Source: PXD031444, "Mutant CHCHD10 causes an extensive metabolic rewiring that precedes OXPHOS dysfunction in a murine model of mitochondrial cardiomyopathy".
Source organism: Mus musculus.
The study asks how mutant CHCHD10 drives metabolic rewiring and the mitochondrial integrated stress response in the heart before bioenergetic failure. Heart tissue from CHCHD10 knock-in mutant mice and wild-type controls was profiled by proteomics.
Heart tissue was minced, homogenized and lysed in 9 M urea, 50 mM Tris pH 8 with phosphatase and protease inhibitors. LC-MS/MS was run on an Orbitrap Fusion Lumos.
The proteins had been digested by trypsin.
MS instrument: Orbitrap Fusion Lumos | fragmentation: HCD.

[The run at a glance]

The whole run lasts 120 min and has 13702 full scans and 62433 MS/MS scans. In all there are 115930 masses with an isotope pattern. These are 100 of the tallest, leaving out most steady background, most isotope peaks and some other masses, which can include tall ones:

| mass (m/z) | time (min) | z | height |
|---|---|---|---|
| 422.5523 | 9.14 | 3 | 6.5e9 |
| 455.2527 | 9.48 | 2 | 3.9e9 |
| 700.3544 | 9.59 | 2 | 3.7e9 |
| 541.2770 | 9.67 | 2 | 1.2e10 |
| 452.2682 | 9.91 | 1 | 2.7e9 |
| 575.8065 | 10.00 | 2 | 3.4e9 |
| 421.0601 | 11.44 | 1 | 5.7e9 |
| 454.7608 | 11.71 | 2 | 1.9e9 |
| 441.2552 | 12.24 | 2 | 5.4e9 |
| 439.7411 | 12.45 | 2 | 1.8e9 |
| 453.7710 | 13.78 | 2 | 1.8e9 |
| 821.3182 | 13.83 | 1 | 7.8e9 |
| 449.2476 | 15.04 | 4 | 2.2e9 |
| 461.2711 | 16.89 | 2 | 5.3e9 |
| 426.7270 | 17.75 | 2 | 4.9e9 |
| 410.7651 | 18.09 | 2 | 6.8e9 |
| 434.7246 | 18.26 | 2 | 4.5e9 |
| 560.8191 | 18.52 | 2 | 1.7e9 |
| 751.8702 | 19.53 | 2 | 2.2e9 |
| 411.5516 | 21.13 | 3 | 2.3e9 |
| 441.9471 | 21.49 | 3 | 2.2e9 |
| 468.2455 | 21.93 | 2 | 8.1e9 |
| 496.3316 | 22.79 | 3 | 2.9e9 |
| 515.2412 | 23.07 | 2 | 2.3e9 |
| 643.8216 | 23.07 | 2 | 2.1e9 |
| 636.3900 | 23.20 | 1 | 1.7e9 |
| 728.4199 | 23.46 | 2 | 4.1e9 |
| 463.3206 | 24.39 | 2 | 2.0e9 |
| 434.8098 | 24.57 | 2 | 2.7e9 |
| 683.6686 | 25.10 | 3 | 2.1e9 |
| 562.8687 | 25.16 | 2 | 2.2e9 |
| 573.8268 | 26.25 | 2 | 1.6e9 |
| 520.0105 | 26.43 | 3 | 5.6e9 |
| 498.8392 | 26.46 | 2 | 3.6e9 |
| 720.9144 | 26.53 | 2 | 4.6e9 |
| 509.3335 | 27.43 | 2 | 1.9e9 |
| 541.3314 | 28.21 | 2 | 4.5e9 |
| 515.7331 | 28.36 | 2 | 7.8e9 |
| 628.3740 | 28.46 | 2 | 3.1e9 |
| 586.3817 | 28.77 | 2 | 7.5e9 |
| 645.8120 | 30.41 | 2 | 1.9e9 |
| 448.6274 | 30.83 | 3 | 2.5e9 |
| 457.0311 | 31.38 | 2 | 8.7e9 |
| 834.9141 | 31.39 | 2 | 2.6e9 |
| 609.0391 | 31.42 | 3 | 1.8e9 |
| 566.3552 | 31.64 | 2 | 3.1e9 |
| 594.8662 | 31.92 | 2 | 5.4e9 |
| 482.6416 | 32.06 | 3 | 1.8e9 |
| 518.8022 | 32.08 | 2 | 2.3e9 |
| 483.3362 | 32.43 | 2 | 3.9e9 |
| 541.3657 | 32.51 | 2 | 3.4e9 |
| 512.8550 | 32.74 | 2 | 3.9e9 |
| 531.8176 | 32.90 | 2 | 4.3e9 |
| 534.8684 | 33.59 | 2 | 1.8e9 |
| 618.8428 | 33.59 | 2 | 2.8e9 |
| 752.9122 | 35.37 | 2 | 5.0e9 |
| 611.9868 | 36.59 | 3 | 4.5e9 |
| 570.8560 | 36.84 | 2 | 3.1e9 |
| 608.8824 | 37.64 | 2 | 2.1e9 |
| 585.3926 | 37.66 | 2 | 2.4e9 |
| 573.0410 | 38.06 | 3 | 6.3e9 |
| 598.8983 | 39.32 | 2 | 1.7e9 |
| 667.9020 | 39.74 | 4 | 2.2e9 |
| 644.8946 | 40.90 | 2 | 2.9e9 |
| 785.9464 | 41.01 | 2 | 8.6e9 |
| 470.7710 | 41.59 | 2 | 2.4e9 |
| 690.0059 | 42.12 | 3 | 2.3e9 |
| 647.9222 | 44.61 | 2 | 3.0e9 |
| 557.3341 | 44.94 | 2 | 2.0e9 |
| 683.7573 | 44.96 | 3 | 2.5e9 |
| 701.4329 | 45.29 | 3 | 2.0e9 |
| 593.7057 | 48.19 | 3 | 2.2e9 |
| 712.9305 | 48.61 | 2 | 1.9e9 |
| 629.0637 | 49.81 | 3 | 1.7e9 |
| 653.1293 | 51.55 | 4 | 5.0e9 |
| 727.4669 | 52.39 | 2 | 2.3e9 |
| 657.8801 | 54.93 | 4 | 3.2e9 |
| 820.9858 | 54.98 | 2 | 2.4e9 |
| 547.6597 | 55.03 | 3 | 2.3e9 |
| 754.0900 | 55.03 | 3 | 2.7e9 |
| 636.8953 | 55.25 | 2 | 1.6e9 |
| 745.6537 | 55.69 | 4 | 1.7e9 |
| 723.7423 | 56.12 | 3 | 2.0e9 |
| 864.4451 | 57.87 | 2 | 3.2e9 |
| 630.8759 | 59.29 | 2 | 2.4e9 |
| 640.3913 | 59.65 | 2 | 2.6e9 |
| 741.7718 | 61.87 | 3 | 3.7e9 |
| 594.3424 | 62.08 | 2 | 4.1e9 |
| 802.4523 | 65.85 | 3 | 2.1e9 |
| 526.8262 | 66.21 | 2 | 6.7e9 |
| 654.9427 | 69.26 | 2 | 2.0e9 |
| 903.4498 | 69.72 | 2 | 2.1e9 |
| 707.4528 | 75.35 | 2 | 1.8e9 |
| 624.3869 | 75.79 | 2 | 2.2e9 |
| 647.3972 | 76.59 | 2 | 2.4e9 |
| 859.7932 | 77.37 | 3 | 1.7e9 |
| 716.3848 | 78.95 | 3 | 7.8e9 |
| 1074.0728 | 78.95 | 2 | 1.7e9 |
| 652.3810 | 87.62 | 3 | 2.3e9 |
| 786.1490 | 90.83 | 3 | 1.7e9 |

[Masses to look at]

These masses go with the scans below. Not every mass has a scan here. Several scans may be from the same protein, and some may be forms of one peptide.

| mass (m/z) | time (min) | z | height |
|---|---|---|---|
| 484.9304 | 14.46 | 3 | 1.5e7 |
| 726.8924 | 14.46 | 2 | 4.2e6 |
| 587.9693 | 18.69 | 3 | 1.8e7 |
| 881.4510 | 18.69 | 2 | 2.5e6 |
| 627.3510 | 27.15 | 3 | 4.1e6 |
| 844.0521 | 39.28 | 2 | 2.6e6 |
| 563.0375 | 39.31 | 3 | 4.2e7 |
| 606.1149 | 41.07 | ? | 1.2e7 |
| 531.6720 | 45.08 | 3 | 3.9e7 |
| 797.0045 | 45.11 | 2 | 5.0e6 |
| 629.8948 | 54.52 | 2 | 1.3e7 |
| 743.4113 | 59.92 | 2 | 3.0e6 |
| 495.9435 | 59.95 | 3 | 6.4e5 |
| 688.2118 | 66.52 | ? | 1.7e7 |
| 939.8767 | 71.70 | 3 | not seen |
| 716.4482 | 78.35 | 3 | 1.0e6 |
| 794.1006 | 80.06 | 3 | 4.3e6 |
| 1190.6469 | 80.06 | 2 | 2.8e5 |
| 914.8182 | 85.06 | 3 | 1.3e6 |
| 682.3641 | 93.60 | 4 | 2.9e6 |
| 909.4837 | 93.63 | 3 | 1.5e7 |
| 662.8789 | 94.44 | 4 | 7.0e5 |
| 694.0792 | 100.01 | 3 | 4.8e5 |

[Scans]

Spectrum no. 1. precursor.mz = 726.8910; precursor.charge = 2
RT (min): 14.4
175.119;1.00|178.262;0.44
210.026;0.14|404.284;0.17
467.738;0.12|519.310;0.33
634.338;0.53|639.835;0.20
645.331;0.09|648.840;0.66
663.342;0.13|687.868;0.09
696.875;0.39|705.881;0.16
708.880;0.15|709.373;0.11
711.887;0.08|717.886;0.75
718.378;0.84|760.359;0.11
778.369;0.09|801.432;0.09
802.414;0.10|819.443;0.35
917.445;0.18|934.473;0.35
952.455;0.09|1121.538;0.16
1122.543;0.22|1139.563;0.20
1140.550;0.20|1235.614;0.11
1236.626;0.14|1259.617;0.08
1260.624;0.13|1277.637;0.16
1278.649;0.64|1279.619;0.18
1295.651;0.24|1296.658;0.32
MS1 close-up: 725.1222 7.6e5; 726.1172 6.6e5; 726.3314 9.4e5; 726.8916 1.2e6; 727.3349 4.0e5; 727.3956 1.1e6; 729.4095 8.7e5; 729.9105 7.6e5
First choice: [+304.2071]-VDDSSGSIGRR
Confidence: high, 99%
Competing matches: -
Fragment assignments:
175.119 y1
404.284 b1
467.738 y9²⁺
519.310 b2
634.338 b3
639.835 b10²⁺
717.886 parent-H2O²⁺
718.378 parent-NH3²⁺
801.432 y8-H2O
802.414 y8-NH3
819.443 y8
917.445 y9-NH3
934.473 y9
952.455 b7

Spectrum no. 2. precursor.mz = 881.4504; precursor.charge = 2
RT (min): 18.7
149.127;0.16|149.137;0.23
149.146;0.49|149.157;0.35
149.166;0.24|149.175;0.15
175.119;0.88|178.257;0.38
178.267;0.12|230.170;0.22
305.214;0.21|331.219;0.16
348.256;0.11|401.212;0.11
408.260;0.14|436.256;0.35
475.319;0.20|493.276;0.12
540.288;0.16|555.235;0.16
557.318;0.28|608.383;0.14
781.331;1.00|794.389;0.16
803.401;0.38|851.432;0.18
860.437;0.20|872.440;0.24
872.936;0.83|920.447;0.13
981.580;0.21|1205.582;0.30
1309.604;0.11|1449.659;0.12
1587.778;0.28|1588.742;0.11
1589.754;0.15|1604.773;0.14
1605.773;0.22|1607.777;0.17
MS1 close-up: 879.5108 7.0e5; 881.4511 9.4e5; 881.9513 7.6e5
First choice: [+304.2071]-MGPSGGEGVEPERR
Confidence: fairly high, 90%
Competing matches: -
Fragment assignments:
175.119 y1
305.214 intact tag
331.219 y2
408.260 a1
436.256 b1
493.276 b2
540.288 y4-NH3
557.318 y4
794.389 b13²⁺
872.440 parent-H2O²⁺
872.936 parent-NH3²⁺
920.447 b7
1205.582 b10
1309.604 y13-NH3
1587.778 b13

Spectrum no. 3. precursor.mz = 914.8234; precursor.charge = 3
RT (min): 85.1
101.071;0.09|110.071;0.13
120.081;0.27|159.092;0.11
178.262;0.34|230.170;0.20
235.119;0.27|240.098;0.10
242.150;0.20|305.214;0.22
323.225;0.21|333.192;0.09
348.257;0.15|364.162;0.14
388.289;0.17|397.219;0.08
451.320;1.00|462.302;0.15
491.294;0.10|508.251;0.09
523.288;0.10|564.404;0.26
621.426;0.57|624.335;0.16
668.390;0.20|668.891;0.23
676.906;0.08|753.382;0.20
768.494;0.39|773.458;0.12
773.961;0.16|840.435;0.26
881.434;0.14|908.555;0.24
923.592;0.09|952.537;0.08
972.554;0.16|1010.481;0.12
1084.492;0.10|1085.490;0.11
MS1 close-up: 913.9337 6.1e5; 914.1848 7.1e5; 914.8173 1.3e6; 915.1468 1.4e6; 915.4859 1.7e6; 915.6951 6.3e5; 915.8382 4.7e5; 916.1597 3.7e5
First choice: LQPHEFQGGTFTISNLGM[+15.9949]FGIK[+304.2071]
Confidence: medium, 80%
Competing matches: anything else (very low, 20%)
Fragment assignments:
101.071 imm(Q)
110.071 imm(H)
120.081 imm(F)
242.150 b2
305.214 intact tag
364.162 PHE internal
451.320 y1
564.404 y2
621.426 y3
768.494 y4
908.555 y6-CH4SO
972.554 y6

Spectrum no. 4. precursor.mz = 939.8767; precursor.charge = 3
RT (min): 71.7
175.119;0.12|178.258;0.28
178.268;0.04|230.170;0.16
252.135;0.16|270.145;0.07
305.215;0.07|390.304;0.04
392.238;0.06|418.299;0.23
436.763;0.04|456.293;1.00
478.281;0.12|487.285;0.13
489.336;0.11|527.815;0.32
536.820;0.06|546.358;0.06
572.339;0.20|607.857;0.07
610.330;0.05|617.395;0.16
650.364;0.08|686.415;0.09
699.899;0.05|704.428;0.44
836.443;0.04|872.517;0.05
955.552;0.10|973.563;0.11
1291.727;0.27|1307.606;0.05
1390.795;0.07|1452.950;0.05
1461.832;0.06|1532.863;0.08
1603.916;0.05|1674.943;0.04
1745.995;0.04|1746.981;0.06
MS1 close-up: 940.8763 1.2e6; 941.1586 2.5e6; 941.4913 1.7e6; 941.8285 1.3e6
First choice: [+304.2071]-LAGASPATVAAAAAVGSGSK[+304.2071]DPLAR
Confidence: high, 99%
Competing matches: -
Fragment assignments:
175.119 y1
252.135 PAT-H2O internal
270.145 PAT internal
305.215 intact tag
390.304 a1
418.299 b1
456.293 y4
489.336 b2
536.820 y7-H2O²⁺
546.358 b3
617.395 b4
686.415 b5-H2O
704.428 b5
872.517 b7
955.552 b8-H2O
973.563 b8
1291.727 y10
1390.795 y11
1461.832 y12
1532.863 y13
1603.916 y14
1674.943 y15
1745.995 y16

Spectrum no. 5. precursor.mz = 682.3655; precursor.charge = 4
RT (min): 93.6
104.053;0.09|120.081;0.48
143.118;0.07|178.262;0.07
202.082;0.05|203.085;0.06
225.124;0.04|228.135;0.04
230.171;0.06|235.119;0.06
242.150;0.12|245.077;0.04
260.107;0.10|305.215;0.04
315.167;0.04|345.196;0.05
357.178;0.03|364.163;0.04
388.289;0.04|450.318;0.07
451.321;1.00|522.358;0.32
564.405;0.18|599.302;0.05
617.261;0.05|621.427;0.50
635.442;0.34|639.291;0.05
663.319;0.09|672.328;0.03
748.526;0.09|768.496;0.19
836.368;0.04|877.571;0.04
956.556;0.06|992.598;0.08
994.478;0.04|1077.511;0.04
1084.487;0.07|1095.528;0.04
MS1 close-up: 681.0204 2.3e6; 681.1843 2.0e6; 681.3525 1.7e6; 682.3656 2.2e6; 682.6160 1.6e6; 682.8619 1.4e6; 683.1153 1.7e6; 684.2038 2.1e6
First choice: LQPHEFQGGTFTISNLGMFGIK[+304.2071]
Confidence: fairly high, 90%
Competing matches: -
Fragment assignments:
104.053 imm(M)
120.081 imm(F)
202.082 SN internal
225.124 b2-NH3
228.135 NL internal
235.119 PH internal
242.150 b2
305.215 intact tag
315.167 ISN internal
364.163 PHE internal
451.321 y1
564.405 y2
621.427 y3
639.291 PHEFQ internal
663.319 b12-H2O²⁺
672.328 b12²⁺
768.496 y4
956.556 y6
994.478 b9
1077.511 b10-H2O
1095.528 b10

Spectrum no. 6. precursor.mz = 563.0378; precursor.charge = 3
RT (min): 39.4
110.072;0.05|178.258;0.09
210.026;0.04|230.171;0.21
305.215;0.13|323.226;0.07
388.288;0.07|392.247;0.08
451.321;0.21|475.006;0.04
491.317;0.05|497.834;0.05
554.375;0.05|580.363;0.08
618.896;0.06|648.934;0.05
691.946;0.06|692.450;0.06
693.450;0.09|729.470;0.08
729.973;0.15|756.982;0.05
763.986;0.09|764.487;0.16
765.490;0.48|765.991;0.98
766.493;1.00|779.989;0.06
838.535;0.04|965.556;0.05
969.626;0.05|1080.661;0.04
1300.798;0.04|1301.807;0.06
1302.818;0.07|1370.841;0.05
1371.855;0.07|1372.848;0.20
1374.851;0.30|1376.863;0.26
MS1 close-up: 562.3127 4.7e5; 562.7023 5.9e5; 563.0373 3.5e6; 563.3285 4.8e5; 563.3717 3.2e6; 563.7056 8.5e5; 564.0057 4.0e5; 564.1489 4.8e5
First choice: [+304.2071]-SVAK[+304.2071]LEK[+304.2071]
Confidence: fairly high, 90%
Competing matches: -
Fragment assignments:
305.215 intact tag
392.247 b1
451.321 y1
491.317 b2
497.834 b4²⁺
554.375 b5²⁺
580.363 y2
618.896 b6²⁺
693.450 y3

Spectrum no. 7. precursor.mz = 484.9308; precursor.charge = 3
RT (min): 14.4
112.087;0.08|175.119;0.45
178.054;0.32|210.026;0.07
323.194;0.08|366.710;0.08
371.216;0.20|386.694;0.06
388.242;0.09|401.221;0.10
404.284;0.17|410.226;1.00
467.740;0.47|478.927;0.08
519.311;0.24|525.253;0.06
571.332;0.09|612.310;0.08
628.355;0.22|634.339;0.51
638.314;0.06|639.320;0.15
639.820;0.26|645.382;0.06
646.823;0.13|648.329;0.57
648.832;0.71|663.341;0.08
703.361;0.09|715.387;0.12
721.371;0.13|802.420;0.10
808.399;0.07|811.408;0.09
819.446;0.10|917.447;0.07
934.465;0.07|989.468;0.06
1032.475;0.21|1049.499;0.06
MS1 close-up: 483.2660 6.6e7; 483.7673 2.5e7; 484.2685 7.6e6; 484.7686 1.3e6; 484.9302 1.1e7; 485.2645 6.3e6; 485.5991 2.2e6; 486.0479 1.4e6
Same neutral mass as scan 1, in a different charge state and at about the same time. The peaks in common include scan 1's b1, b2, b3, y1, y8, y9 and y9²⁺.
First choice: [+304.2071]-VDDSSGSIGRR
Confidence: high, 99%
Competing matches: -
Fragment assignments:
112.087 imm(R-NH3)
175.119 y1
323.194 y6²⁺
366.710 y7²⁺
371.216 y3-NH3
388.242 y3
401.221 y8-H2O²⁺
404.284 b1
410.226 y8²⁺
467.740 y9²⁺
478.927 parent-H2O³⁺
519.311 b2
525.253 y10²⁺
571.332 y5-NH3
628.355 y6-NH3
634.339 b3
645.382 y6
703.361 b4-H2O
715.387 y7-NH3
721.371 b4
802.420 y8-NH3
808.399 b5
819.446 y8
917.447 y9-NH3
934.465 y9
1032.475 y10-NH3
1049.499 y10

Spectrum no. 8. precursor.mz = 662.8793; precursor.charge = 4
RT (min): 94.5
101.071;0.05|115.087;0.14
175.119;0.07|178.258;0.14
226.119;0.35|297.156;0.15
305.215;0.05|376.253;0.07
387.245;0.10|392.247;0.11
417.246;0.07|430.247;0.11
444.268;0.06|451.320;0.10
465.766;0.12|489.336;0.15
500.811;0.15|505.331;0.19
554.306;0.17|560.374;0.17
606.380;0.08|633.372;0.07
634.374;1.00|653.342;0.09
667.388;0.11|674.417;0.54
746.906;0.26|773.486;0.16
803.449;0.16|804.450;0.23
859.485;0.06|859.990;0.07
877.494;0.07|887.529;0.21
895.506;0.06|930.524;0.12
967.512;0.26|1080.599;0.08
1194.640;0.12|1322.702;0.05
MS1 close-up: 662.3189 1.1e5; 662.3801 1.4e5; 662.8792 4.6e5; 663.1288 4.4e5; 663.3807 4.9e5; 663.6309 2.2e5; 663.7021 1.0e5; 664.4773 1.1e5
First choice: [+304.2071]-SLEPQALLGLQNLYHLHLER
Confidence: high, 99%
Competing matches: -
Fragment assignments:
101.071 imm(Q)
175.119 y1
226.119 PQ internal
297.156 PQA internal
305.215 intact tag
392.247 b1
417.246 y3
505.331 b2
554.306 y4
606.380 a3
634.374 b3
653.342 y10-NH3²⁺
667.388 y5
746.906 y12²⁺
803.449 y13²⁺
804.450 y6
859.485 b5
859.990 y14²⁺
895.506 y15²⁺
930.524 b6
967.512 y7
1080.599 y8
1194.640 y9
1322.702 y10

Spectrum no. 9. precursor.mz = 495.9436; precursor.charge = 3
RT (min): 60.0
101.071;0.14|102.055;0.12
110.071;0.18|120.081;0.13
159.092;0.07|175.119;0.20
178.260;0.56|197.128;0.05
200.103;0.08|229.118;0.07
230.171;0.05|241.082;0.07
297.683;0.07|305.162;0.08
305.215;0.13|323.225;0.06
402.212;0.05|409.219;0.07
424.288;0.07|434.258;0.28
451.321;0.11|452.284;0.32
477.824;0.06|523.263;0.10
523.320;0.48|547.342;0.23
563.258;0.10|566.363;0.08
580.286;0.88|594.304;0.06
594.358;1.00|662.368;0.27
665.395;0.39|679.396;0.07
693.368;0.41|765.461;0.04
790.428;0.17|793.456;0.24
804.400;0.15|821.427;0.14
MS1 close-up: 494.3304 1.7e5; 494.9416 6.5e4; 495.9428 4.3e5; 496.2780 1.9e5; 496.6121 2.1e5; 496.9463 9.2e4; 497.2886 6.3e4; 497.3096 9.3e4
First choice: [+304.2071]-FAAAQIGNSFR
Confidence: high, 99%
Competing matches: -
Fragment assignments:
101.071 imm(Q)
120.081 imm(F)
175.119 y1
200.103 AQ internal
305.162 y2-NH3
305.215 intact tag
402.212 y7-H2O²⁺
409.219 y3
424.288 a1
452.284 b1
523.263 y4
523.320 b2
563.258 y5-NH3
566.363 a3
580.286 y5
594.358 b3
665.395 b4
693.368 y6
765.461 a5
793.456 b5
804.400 y7-NH3
821.427 y7

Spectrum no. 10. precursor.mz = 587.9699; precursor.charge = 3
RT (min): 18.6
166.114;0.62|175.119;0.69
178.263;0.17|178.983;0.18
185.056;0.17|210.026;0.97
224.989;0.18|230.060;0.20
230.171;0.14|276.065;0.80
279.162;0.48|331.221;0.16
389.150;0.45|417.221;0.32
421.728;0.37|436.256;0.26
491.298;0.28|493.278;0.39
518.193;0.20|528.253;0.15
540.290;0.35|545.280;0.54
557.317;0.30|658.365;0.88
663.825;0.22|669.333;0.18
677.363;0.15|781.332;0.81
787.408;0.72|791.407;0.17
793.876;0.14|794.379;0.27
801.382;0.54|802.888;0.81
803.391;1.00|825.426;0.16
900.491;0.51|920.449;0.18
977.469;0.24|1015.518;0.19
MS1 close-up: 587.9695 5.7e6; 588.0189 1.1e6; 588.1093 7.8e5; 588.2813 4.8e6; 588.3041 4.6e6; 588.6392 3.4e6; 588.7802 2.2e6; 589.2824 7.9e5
The same neutral mass as scan 2, at another charge and at about the same time. Recurring here: scan 2's b1, b2, b7, y1, y2 and y4.
First choice: [+304.2071]-MGPSGGEGVEPERR
Confidence: high, 99%
Competing matches: -
Fragment assignments:
166.114 y2²⁺
175.119 y1
279.162 y4²⁺
331.221 y2
421.728 y7²⁺
436.256 b1
493.278 b2
540.290 y4-NH3
557.317 y4
663.825 y13²⁺
669.333 y5-NH3
677.363 b4
791.407 b6
825.426 y7-NH3
920.449 b7
977.469 b8

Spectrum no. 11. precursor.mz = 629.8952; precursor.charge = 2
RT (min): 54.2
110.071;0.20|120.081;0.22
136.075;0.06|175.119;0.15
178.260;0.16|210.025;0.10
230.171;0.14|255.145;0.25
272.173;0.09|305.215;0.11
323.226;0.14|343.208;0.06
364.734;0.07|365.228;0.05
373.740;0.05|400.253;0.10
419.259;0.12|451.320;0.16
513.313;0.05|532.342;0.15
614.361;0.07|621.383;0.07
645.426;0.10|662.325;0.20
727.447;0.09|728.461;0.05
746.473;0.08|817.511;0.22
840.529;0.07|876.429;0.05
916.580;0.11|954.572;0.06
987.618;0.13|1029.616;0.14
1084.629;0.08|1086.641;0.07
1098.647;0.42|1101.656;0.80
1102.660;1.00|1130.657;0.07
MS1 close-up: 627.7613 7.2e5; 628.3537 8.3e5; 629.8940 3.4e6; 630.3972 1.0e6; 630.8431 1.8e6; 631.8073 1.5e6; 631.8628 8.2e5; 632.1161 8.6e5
First choice: [+304.2071]-NLITAVAPR
Confidence: high, 99%
Competing matches: -
Fragment assignments:
175.119 y1
255.145 y2-NH3
272.173 y2
305.215 intact tag
343.208 y3
419.259 b1
513.313 y5
532.342 b2
614.361 y6
621.383 parent-NH3²⁺
645.426 b3
727.447 y7
728.461 b4-H2O
746.473 b4
817.511 b5
840.529 y8
916.580 b6
987.618 b7

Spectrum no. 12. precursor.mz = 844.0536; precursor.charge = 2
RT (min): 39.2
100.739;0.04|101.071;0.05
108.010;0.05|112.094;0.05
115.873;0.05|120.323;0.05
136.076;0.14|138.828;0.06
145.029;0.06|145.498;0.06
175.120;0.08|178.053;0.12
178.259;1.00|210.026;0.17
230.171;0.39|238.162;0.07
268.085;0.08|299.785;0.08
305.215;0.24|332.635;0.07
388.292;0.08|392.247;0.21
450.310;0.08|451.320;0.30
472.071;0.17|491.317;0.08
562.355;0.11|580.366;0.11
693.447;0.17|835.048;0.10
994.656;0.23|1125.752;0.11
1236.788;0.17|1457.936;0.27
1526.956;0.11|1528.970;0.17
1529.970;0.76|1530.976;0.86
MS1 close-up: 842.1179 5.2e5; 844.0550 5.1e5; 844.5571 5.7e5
The same neutral mass as scan 6, at another charge and at about the same time. Shared peaks include that scan's b1, b2, y1, y2 and y3.
First choice: [+304.2071]-SVAK[+304.2071]LEK[+304.2071]
Confidence: high, 99%
Competing matches: -
Fragment assignments:
305.215 intact tag
392.247 b1
451.320 y1
491.317 b2
562.355 b3
580.366 y2
693.447 y3
835.048 parent-H2O²⁺
994.656 b4
1125.752 y4
1236.788 b6

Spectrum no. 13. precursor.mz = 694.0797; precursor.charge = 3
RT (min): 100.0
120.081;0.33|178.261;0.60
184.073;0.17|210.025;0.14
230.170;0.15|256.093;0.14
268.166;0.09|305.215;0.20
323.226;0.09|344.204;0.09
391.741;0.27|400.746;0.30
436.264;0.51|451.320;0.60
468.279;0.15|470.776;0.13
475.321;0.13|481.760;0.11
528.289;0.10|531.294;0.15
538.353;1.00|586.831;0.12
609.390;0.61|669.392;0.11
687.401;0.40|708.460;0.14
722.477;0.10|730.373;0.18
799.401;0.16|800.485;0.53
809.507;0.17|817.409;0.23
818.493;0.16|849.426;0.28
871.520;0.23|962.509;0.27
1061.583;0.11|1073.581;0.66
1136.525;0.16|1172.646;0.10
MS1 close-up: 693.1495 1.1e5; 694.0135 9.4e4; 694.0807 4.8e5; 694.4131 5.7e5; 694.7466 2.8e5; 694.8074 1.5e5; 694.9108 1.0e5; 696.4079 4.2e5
First choice: [+304.2071]-GLET[-18.0106]IASDVVSLASK[+304.2071]
Confidence: low, 45%
Competing matches: [+304.2071]-GLE[-18.0106]TIASDVVSLASK[+304.2071] (low, 45%)
Same sequence; the site is what is uncertain.
Fragment assignments under the best match:
268.166 T[-18.0106]IA internal
305.215 intact tag
451.320 y1
475.321 b2
538.353 y2
609.390 y3
669.392 b4-H2O
687.401 b4
722.477 y4
800.485 b5
809.507 y5
871.520 b6
1073.581 b8
1172.646 b9

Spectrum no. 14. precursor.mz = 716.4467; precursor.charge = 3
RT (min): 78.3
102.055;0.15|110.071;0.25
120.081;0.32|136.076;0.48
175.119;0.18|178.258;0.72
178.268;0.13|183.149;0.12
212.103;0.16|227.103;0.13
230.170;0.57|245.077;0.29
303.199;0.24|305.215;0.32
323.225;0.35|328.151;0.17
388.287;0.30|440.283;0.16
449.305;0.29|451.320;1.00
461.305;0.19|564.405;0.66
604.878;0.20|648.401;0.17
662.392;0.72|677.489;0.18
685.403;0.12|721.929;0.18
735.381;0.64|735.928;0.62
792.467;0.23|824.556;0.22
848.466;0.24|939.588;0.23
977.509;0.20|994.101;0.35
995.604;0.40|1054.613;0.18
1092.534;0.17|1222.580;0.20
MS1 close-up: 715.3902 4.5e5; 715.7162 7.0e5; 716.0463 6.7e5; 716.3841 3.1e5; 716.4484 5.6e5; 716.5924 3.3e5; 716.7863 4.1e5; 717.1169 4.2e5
First choice: [+304.2071]-GK[+304.2071]ISVN[+0.9840]DFIIK[+304.2071]
Confidence: high, 99%
Competing matches: -
Fragment assignments:
120.081 imm(F)
305.215 intact tag
451.320 y1
564.405 y2
604.878 b6²⁺
662.392 b7²⁺
677.489 y3
735.928 b8²⁺
792.467 b9²⁺
824.556 y4
939.588 y5
1054.613 y6

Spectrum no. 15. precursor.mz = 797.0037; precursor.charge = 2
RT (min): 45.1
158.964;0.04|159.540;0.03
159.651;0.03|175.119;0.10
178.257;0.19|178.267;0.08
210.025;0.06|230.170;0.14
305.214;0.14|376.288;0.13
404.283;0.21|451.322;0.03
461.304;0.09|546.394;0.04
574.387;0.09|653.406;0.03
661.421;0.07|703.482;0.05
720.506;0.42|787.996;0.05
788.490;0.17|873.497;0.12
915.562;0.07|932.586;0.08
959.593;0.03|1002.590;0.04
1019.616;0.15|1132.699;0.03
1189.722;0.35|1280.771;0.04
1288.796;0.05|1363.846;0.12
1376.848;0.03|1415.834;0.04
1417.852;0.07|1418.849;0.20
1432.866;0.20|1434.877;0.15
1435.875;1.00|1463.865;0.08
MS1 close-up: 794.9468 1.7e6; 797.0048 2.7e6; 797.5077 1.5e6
First choice: [+304.2071]-VGISPDK[+304.2071]LR
Confidence: high, 99%
Competing matches: -
Fragment assignments:
175.119 y1
305.214 intact tag
376.288 a1
404.283 b1
461.304 b2
546.394 a3
574.387 b3
653.406 b7²⁺
661.421 b4
703.482 y3-NH3
720.506 y3
787.996 parent-H2O²⁺
788.490 parent-NH3²⁺
873.497 b6
915.562 y5-NH3
932.586 y5
1002.590 y6-NH3
1019.616 y6
1132.699 y7
1189.722 y8

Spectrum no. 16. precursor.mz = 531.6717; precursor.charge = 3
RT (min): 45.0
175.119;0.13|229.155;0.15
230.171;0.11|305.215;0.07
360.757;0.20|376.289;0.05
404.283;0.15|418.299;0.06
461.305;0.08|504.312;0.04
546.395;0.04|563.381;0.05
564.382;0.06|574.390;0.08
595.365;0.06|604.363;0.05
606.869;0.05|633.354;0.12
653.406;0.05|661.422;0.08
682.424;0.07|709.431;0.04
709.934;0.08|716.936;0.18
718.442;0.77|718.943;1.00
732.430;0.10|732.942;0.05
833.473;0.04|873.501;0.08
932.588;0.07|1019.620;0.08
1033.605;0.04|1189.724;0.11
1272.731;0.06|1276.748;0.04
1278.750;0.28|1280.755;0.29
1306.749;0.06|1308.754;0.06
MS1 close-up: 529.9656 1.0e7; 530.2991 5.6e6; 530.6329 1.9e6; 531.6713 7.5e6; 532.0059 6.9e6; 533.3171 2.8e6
The same neutral mass as scan 15, in a different charge state and at about the same time. Shared peaks include that scan's b3, b4, b6, b7²⁺, y1, y5, y6 and y8.
First choice: [+304.2071]-VGISPDK[+304.2071]LR
Confidence: high, 99%
Competing matches: -
Fragment assignments:
175.119 y1
305.215 intact tag
360.757 y3²⁺
376.289 a1
404.283 b1
461.305 b2
546.395 a3
574.390 b3
595.365 y8²⁺
653.406 b7²⁺
661.422 b4
873.501 b6
932.588 y5
1019.620 y6
1189.724 y8

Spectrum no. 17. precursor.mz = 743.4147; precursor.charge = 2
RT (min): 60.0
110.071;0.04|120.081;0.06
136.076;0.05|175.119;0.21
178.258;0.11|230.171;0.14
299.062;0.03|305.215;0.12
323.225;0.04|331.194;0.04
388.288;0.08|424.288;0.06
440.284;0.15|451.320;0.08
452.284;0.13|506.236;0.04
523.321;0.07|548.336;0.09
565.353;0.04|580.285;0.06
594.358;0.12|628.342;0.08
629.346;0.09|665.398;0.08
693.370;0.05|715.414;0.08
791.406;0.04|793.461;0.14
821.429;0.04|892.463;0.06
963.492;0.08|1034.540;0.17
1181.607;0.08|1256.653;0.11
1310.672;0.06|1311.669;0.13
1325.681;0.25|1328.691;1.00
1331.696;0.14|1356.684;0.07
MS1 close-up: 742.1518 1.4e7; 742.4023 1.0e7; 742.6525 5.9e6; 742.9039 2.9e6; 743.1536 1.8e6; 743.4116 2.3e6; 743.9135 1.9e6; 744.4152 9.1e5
The same neutral mass as scan 9, in a different charge state and at about the same time. The peaks in common include that scan's b2, b3, b4, b5, y1, y5, y6 and y7.
First choice: [+304.2071]-FAAAQIGNSFR
Confidence: high, 99%
Competing matches: -
Fragment assignments:
120.081 imm(F)
175.119 y1
305.215 intact tag
424.288 a1
452.284 b1
506.236 y4-NH3
523.321 b2
580.285 y5
594.358 b3
665.398 b4
693.370 y6
793.461 b5
821.429 y7
892.463 y8
1034.540 y10

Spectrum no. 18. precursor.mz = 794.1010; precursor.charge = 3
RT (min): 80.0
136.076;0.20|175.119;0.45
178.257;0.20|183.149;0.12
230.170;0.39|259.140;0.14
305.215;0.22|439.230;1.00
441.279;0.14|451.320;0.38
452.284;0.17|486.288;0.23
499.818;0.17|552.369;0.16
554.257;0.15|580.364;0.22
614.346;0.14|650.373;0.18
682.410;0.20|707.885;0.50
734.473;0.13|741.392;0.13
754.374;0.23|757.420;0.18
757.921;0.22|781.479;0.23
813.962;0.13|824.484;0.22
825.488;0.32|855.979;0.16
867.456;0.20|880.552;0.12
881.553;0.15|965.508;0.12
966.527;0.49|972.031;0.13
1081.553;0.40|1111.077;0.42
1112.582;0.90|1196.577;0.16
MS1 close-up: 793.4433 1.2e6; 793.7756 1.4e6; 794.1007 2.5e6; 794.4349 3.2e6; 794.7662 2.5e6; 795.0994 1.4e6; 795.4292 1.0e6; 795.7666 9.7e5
First choice: [+304.2071]-FK[+304.2071]NWDDVLTVDYTR
Confidence: high, 99%
Competing matches: -
Fragment assignments:
136.076 imm(Y)
175.119 y1
259.140 y2-NH3
305.215 intact tag
439.230 y3
452.284 b1
499.818 b3²⁺
554.257 y4
650.373 b5²⁺
707.885 b6²⁺
754.374 y6
757.420 b7²⁺
757.921 b7²⁺ iso1
813.962 b8²⁺
855.979 b9-NH3²⁺
867.456 y7
966.527 y8
1081.553 y9
1196.577 y10

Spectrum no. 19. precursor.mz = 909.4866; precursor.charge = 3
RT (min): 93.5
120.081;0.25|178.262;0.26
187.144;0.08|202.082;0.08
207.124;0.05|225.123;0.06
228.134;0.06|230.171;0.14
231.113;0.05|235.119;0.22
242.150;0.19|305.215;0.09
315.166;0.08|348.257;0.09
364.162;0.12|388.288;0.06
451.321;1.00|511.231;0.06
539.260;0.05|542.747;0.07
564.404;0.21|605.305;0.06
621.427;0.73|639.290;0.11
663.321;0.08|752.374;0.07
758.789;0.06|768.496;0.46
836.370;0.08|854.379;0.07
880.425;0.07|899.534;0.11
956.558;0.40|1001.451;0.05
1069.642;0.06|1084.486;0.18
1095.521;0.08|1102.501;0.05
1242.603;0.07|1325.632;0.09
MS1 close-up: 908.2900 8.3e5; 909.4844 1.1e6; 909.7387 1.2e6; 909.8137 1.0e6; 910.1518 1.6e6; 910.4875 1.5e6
The same neutral mass as scan 5, at another charge and at about the same time. Recurring here: scan 5's b2, b10, y1, y2, y3, y4 and y6.
First choice: LQPHEFQGGTFTISNLGMFGIK[+304.2071]
Confidence: high, 99%
Competing matches: -
Fragment assignments:
120.081 imm(F)
202.082 SN internal
207.124 PH-CO internal
225.123 b2-NH3
228.134 NL internal
235.119 PH internal
242.150 b2
305.215 intact tag
315.166 ISN internal
364.162 PHE internal
451.321 y1
511.231 PHEF internal
539.260 b10-H2O²⁺
564.404 y2
605.305 b5
621.427 y3
639.290 PHEFQ internal
663.321 b12-H2O²⁺
752.374 b6
768.496 y4
880.425 b7
899.534 y5
956.558 y6
1069.642 y7
1095.521 b10
1242.603 b11
1325.632 b12-H2O

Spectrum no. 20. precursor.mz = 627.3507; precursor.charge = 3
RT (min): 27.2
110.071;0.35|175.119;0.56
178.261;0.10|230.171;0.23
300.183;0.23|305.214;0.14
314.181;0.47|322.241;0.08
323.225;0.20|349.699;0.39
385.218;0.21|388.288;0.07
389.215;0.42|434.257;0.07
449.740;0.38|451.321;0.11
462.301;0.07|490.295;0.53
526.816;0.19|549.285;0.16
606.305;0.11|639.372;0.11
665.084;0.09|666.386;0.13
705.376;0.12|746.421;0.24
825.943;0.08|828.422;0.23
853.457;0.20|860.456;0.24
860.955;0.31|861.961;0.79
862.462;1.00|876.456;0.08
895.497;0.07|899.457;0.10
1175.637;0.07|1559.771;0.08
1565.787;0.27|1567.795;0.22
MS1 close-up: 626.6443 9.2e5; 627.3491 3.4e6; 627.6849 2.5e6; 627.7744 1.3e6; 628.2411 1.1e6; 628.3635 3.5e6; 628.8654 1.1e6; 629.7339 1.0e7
First choice: [+304.2071]-EDK[+304.2071]APQVDVDR
Confidence: high, 99%
Competing matches: -
Fragment assignments:
175.119 y1
305.214 intact tag
389.215 y3
434.257 b1
526.816 b4²⁺
549.285 b2
639.372 b6²⁺
666.386 y9²⁺
746.421 b8²⁺
828.422 y7
899.457 y8

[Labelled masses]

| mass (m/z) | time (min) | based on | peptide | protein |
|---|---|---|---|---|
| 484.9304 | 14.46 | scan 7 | [+304.2071]-VDDSSGSIGRR | Gars1 |
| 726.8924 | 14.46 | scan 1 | [+304.2071]-VDDSSGSIGRR | Gars1 |
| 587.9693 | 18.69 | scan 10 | [+304.2071]-MGPSGGEGVEPERR | Lasp1 |
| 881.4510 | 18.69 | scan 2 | [+304.2071]-MGPSGGEGVEPERR | Lasp1 |
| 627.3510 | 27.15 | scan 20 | [+304.2071]-EDK[+304.2071]APQVDVDR | Gars1 |
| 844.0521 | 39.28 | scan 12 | [+304.2071]-SVAK[+304.2071]LEK[+304.2071] | Tpm3 (or a close relative) |
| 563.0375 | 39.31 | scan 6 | [+304.2071]-SVAK[+304.2071]LEK[+304.2071] | Tpm3 (or a close relative) |
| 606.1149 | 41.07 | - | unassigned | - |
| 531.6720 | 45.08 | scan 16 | [+304.2071]-VGISPDK[+304.2071]LR | Gars1 |
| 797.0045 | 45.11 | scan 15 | [+304.2071]-VGISPDK[+304.2071]LR | Gars1 |
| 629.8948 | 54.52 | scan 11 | [+304.2071]-NLITAVAPR | Igfals |
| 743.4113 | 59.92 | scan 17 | [+304.2071]-FAAAQIGNSFR | Gars1 |
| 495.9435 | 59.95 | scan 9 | [+304.2071]-FAAAQIGNSFR | Gars1 |
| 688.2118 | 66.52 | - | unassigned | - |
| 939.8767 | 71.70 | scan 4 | [+304.2071]-LAGASPATVAAAAAVGSGSK[+304.2071]DPLAR | Flii |
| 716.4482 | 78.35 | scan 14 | [+304.2071]-GK[+304.2071]ISVN[+0.9840]DFIIK[+304.2071] | Dlat |
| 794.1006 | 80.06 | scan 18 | [+304.2071]-FK[+304.2071]NWDDVLTVDYTR | Flii |
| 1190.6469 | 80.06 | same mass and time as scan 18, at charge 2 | [+304.2071]-FK[+304.2071]NWDDVLTVDYTR | Flii |
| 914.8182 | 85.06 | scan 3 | LQPHEFQGGTFTISNLGM[+15.9949]FGIK[+304.2071] (uncertain) | Dlat, if the peptide is right |
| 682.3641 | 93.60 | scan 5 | LQPHEFQGGTFTISNLGMFGIK[+304.2071] | Dlat |
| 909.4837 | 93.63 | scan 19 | LQPHEFQGGTFTISNLGMFGIK[+304.2071] | Dlat |
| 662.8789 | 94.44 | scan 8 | [+304.2071]-SLEPQALLGLQNLYHLHLER | Igfals |
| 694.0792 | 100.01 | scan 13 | [+304.2071]-GLET[-18.0106]IASDVVSLASK[+304.2071] (site uncertain) | Dlat |

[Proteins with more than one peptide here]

- Scans 1, 7, 9, 15, 16, 17 and 20: 4 peptides of Glycine--tRNA ligase (Gars1, Q9CZD3). These scans cover residues 73-83, 311-321, 410-418 and 637-647 of its 729 residues.
- Scans 4 and 18: 2 peptides of Protein flightless-1 homolog (Flii, Q9JJ28). These scans cover residues 402-426 and 835-848 of its 1271 residues.
- Scans 5, 13, 14 and 19: 3 peptides of Dihydrolipoyllysine-residue acetyltransferase component of pyruvate dehydrogenase complex, mitochondrial (Dlat, Q8BMF4). These scans cover residues 467-477, 528-542 and 548-569 of its 642 residues. Scan 3 may belong here too.
- Scans 8 and 11: 2 peptides of Insulin-like growth factor-binding protein complex acid labile subunit (Igfals, P70389). These scans cover residues 112-131 and 252-260 of its 603 residues.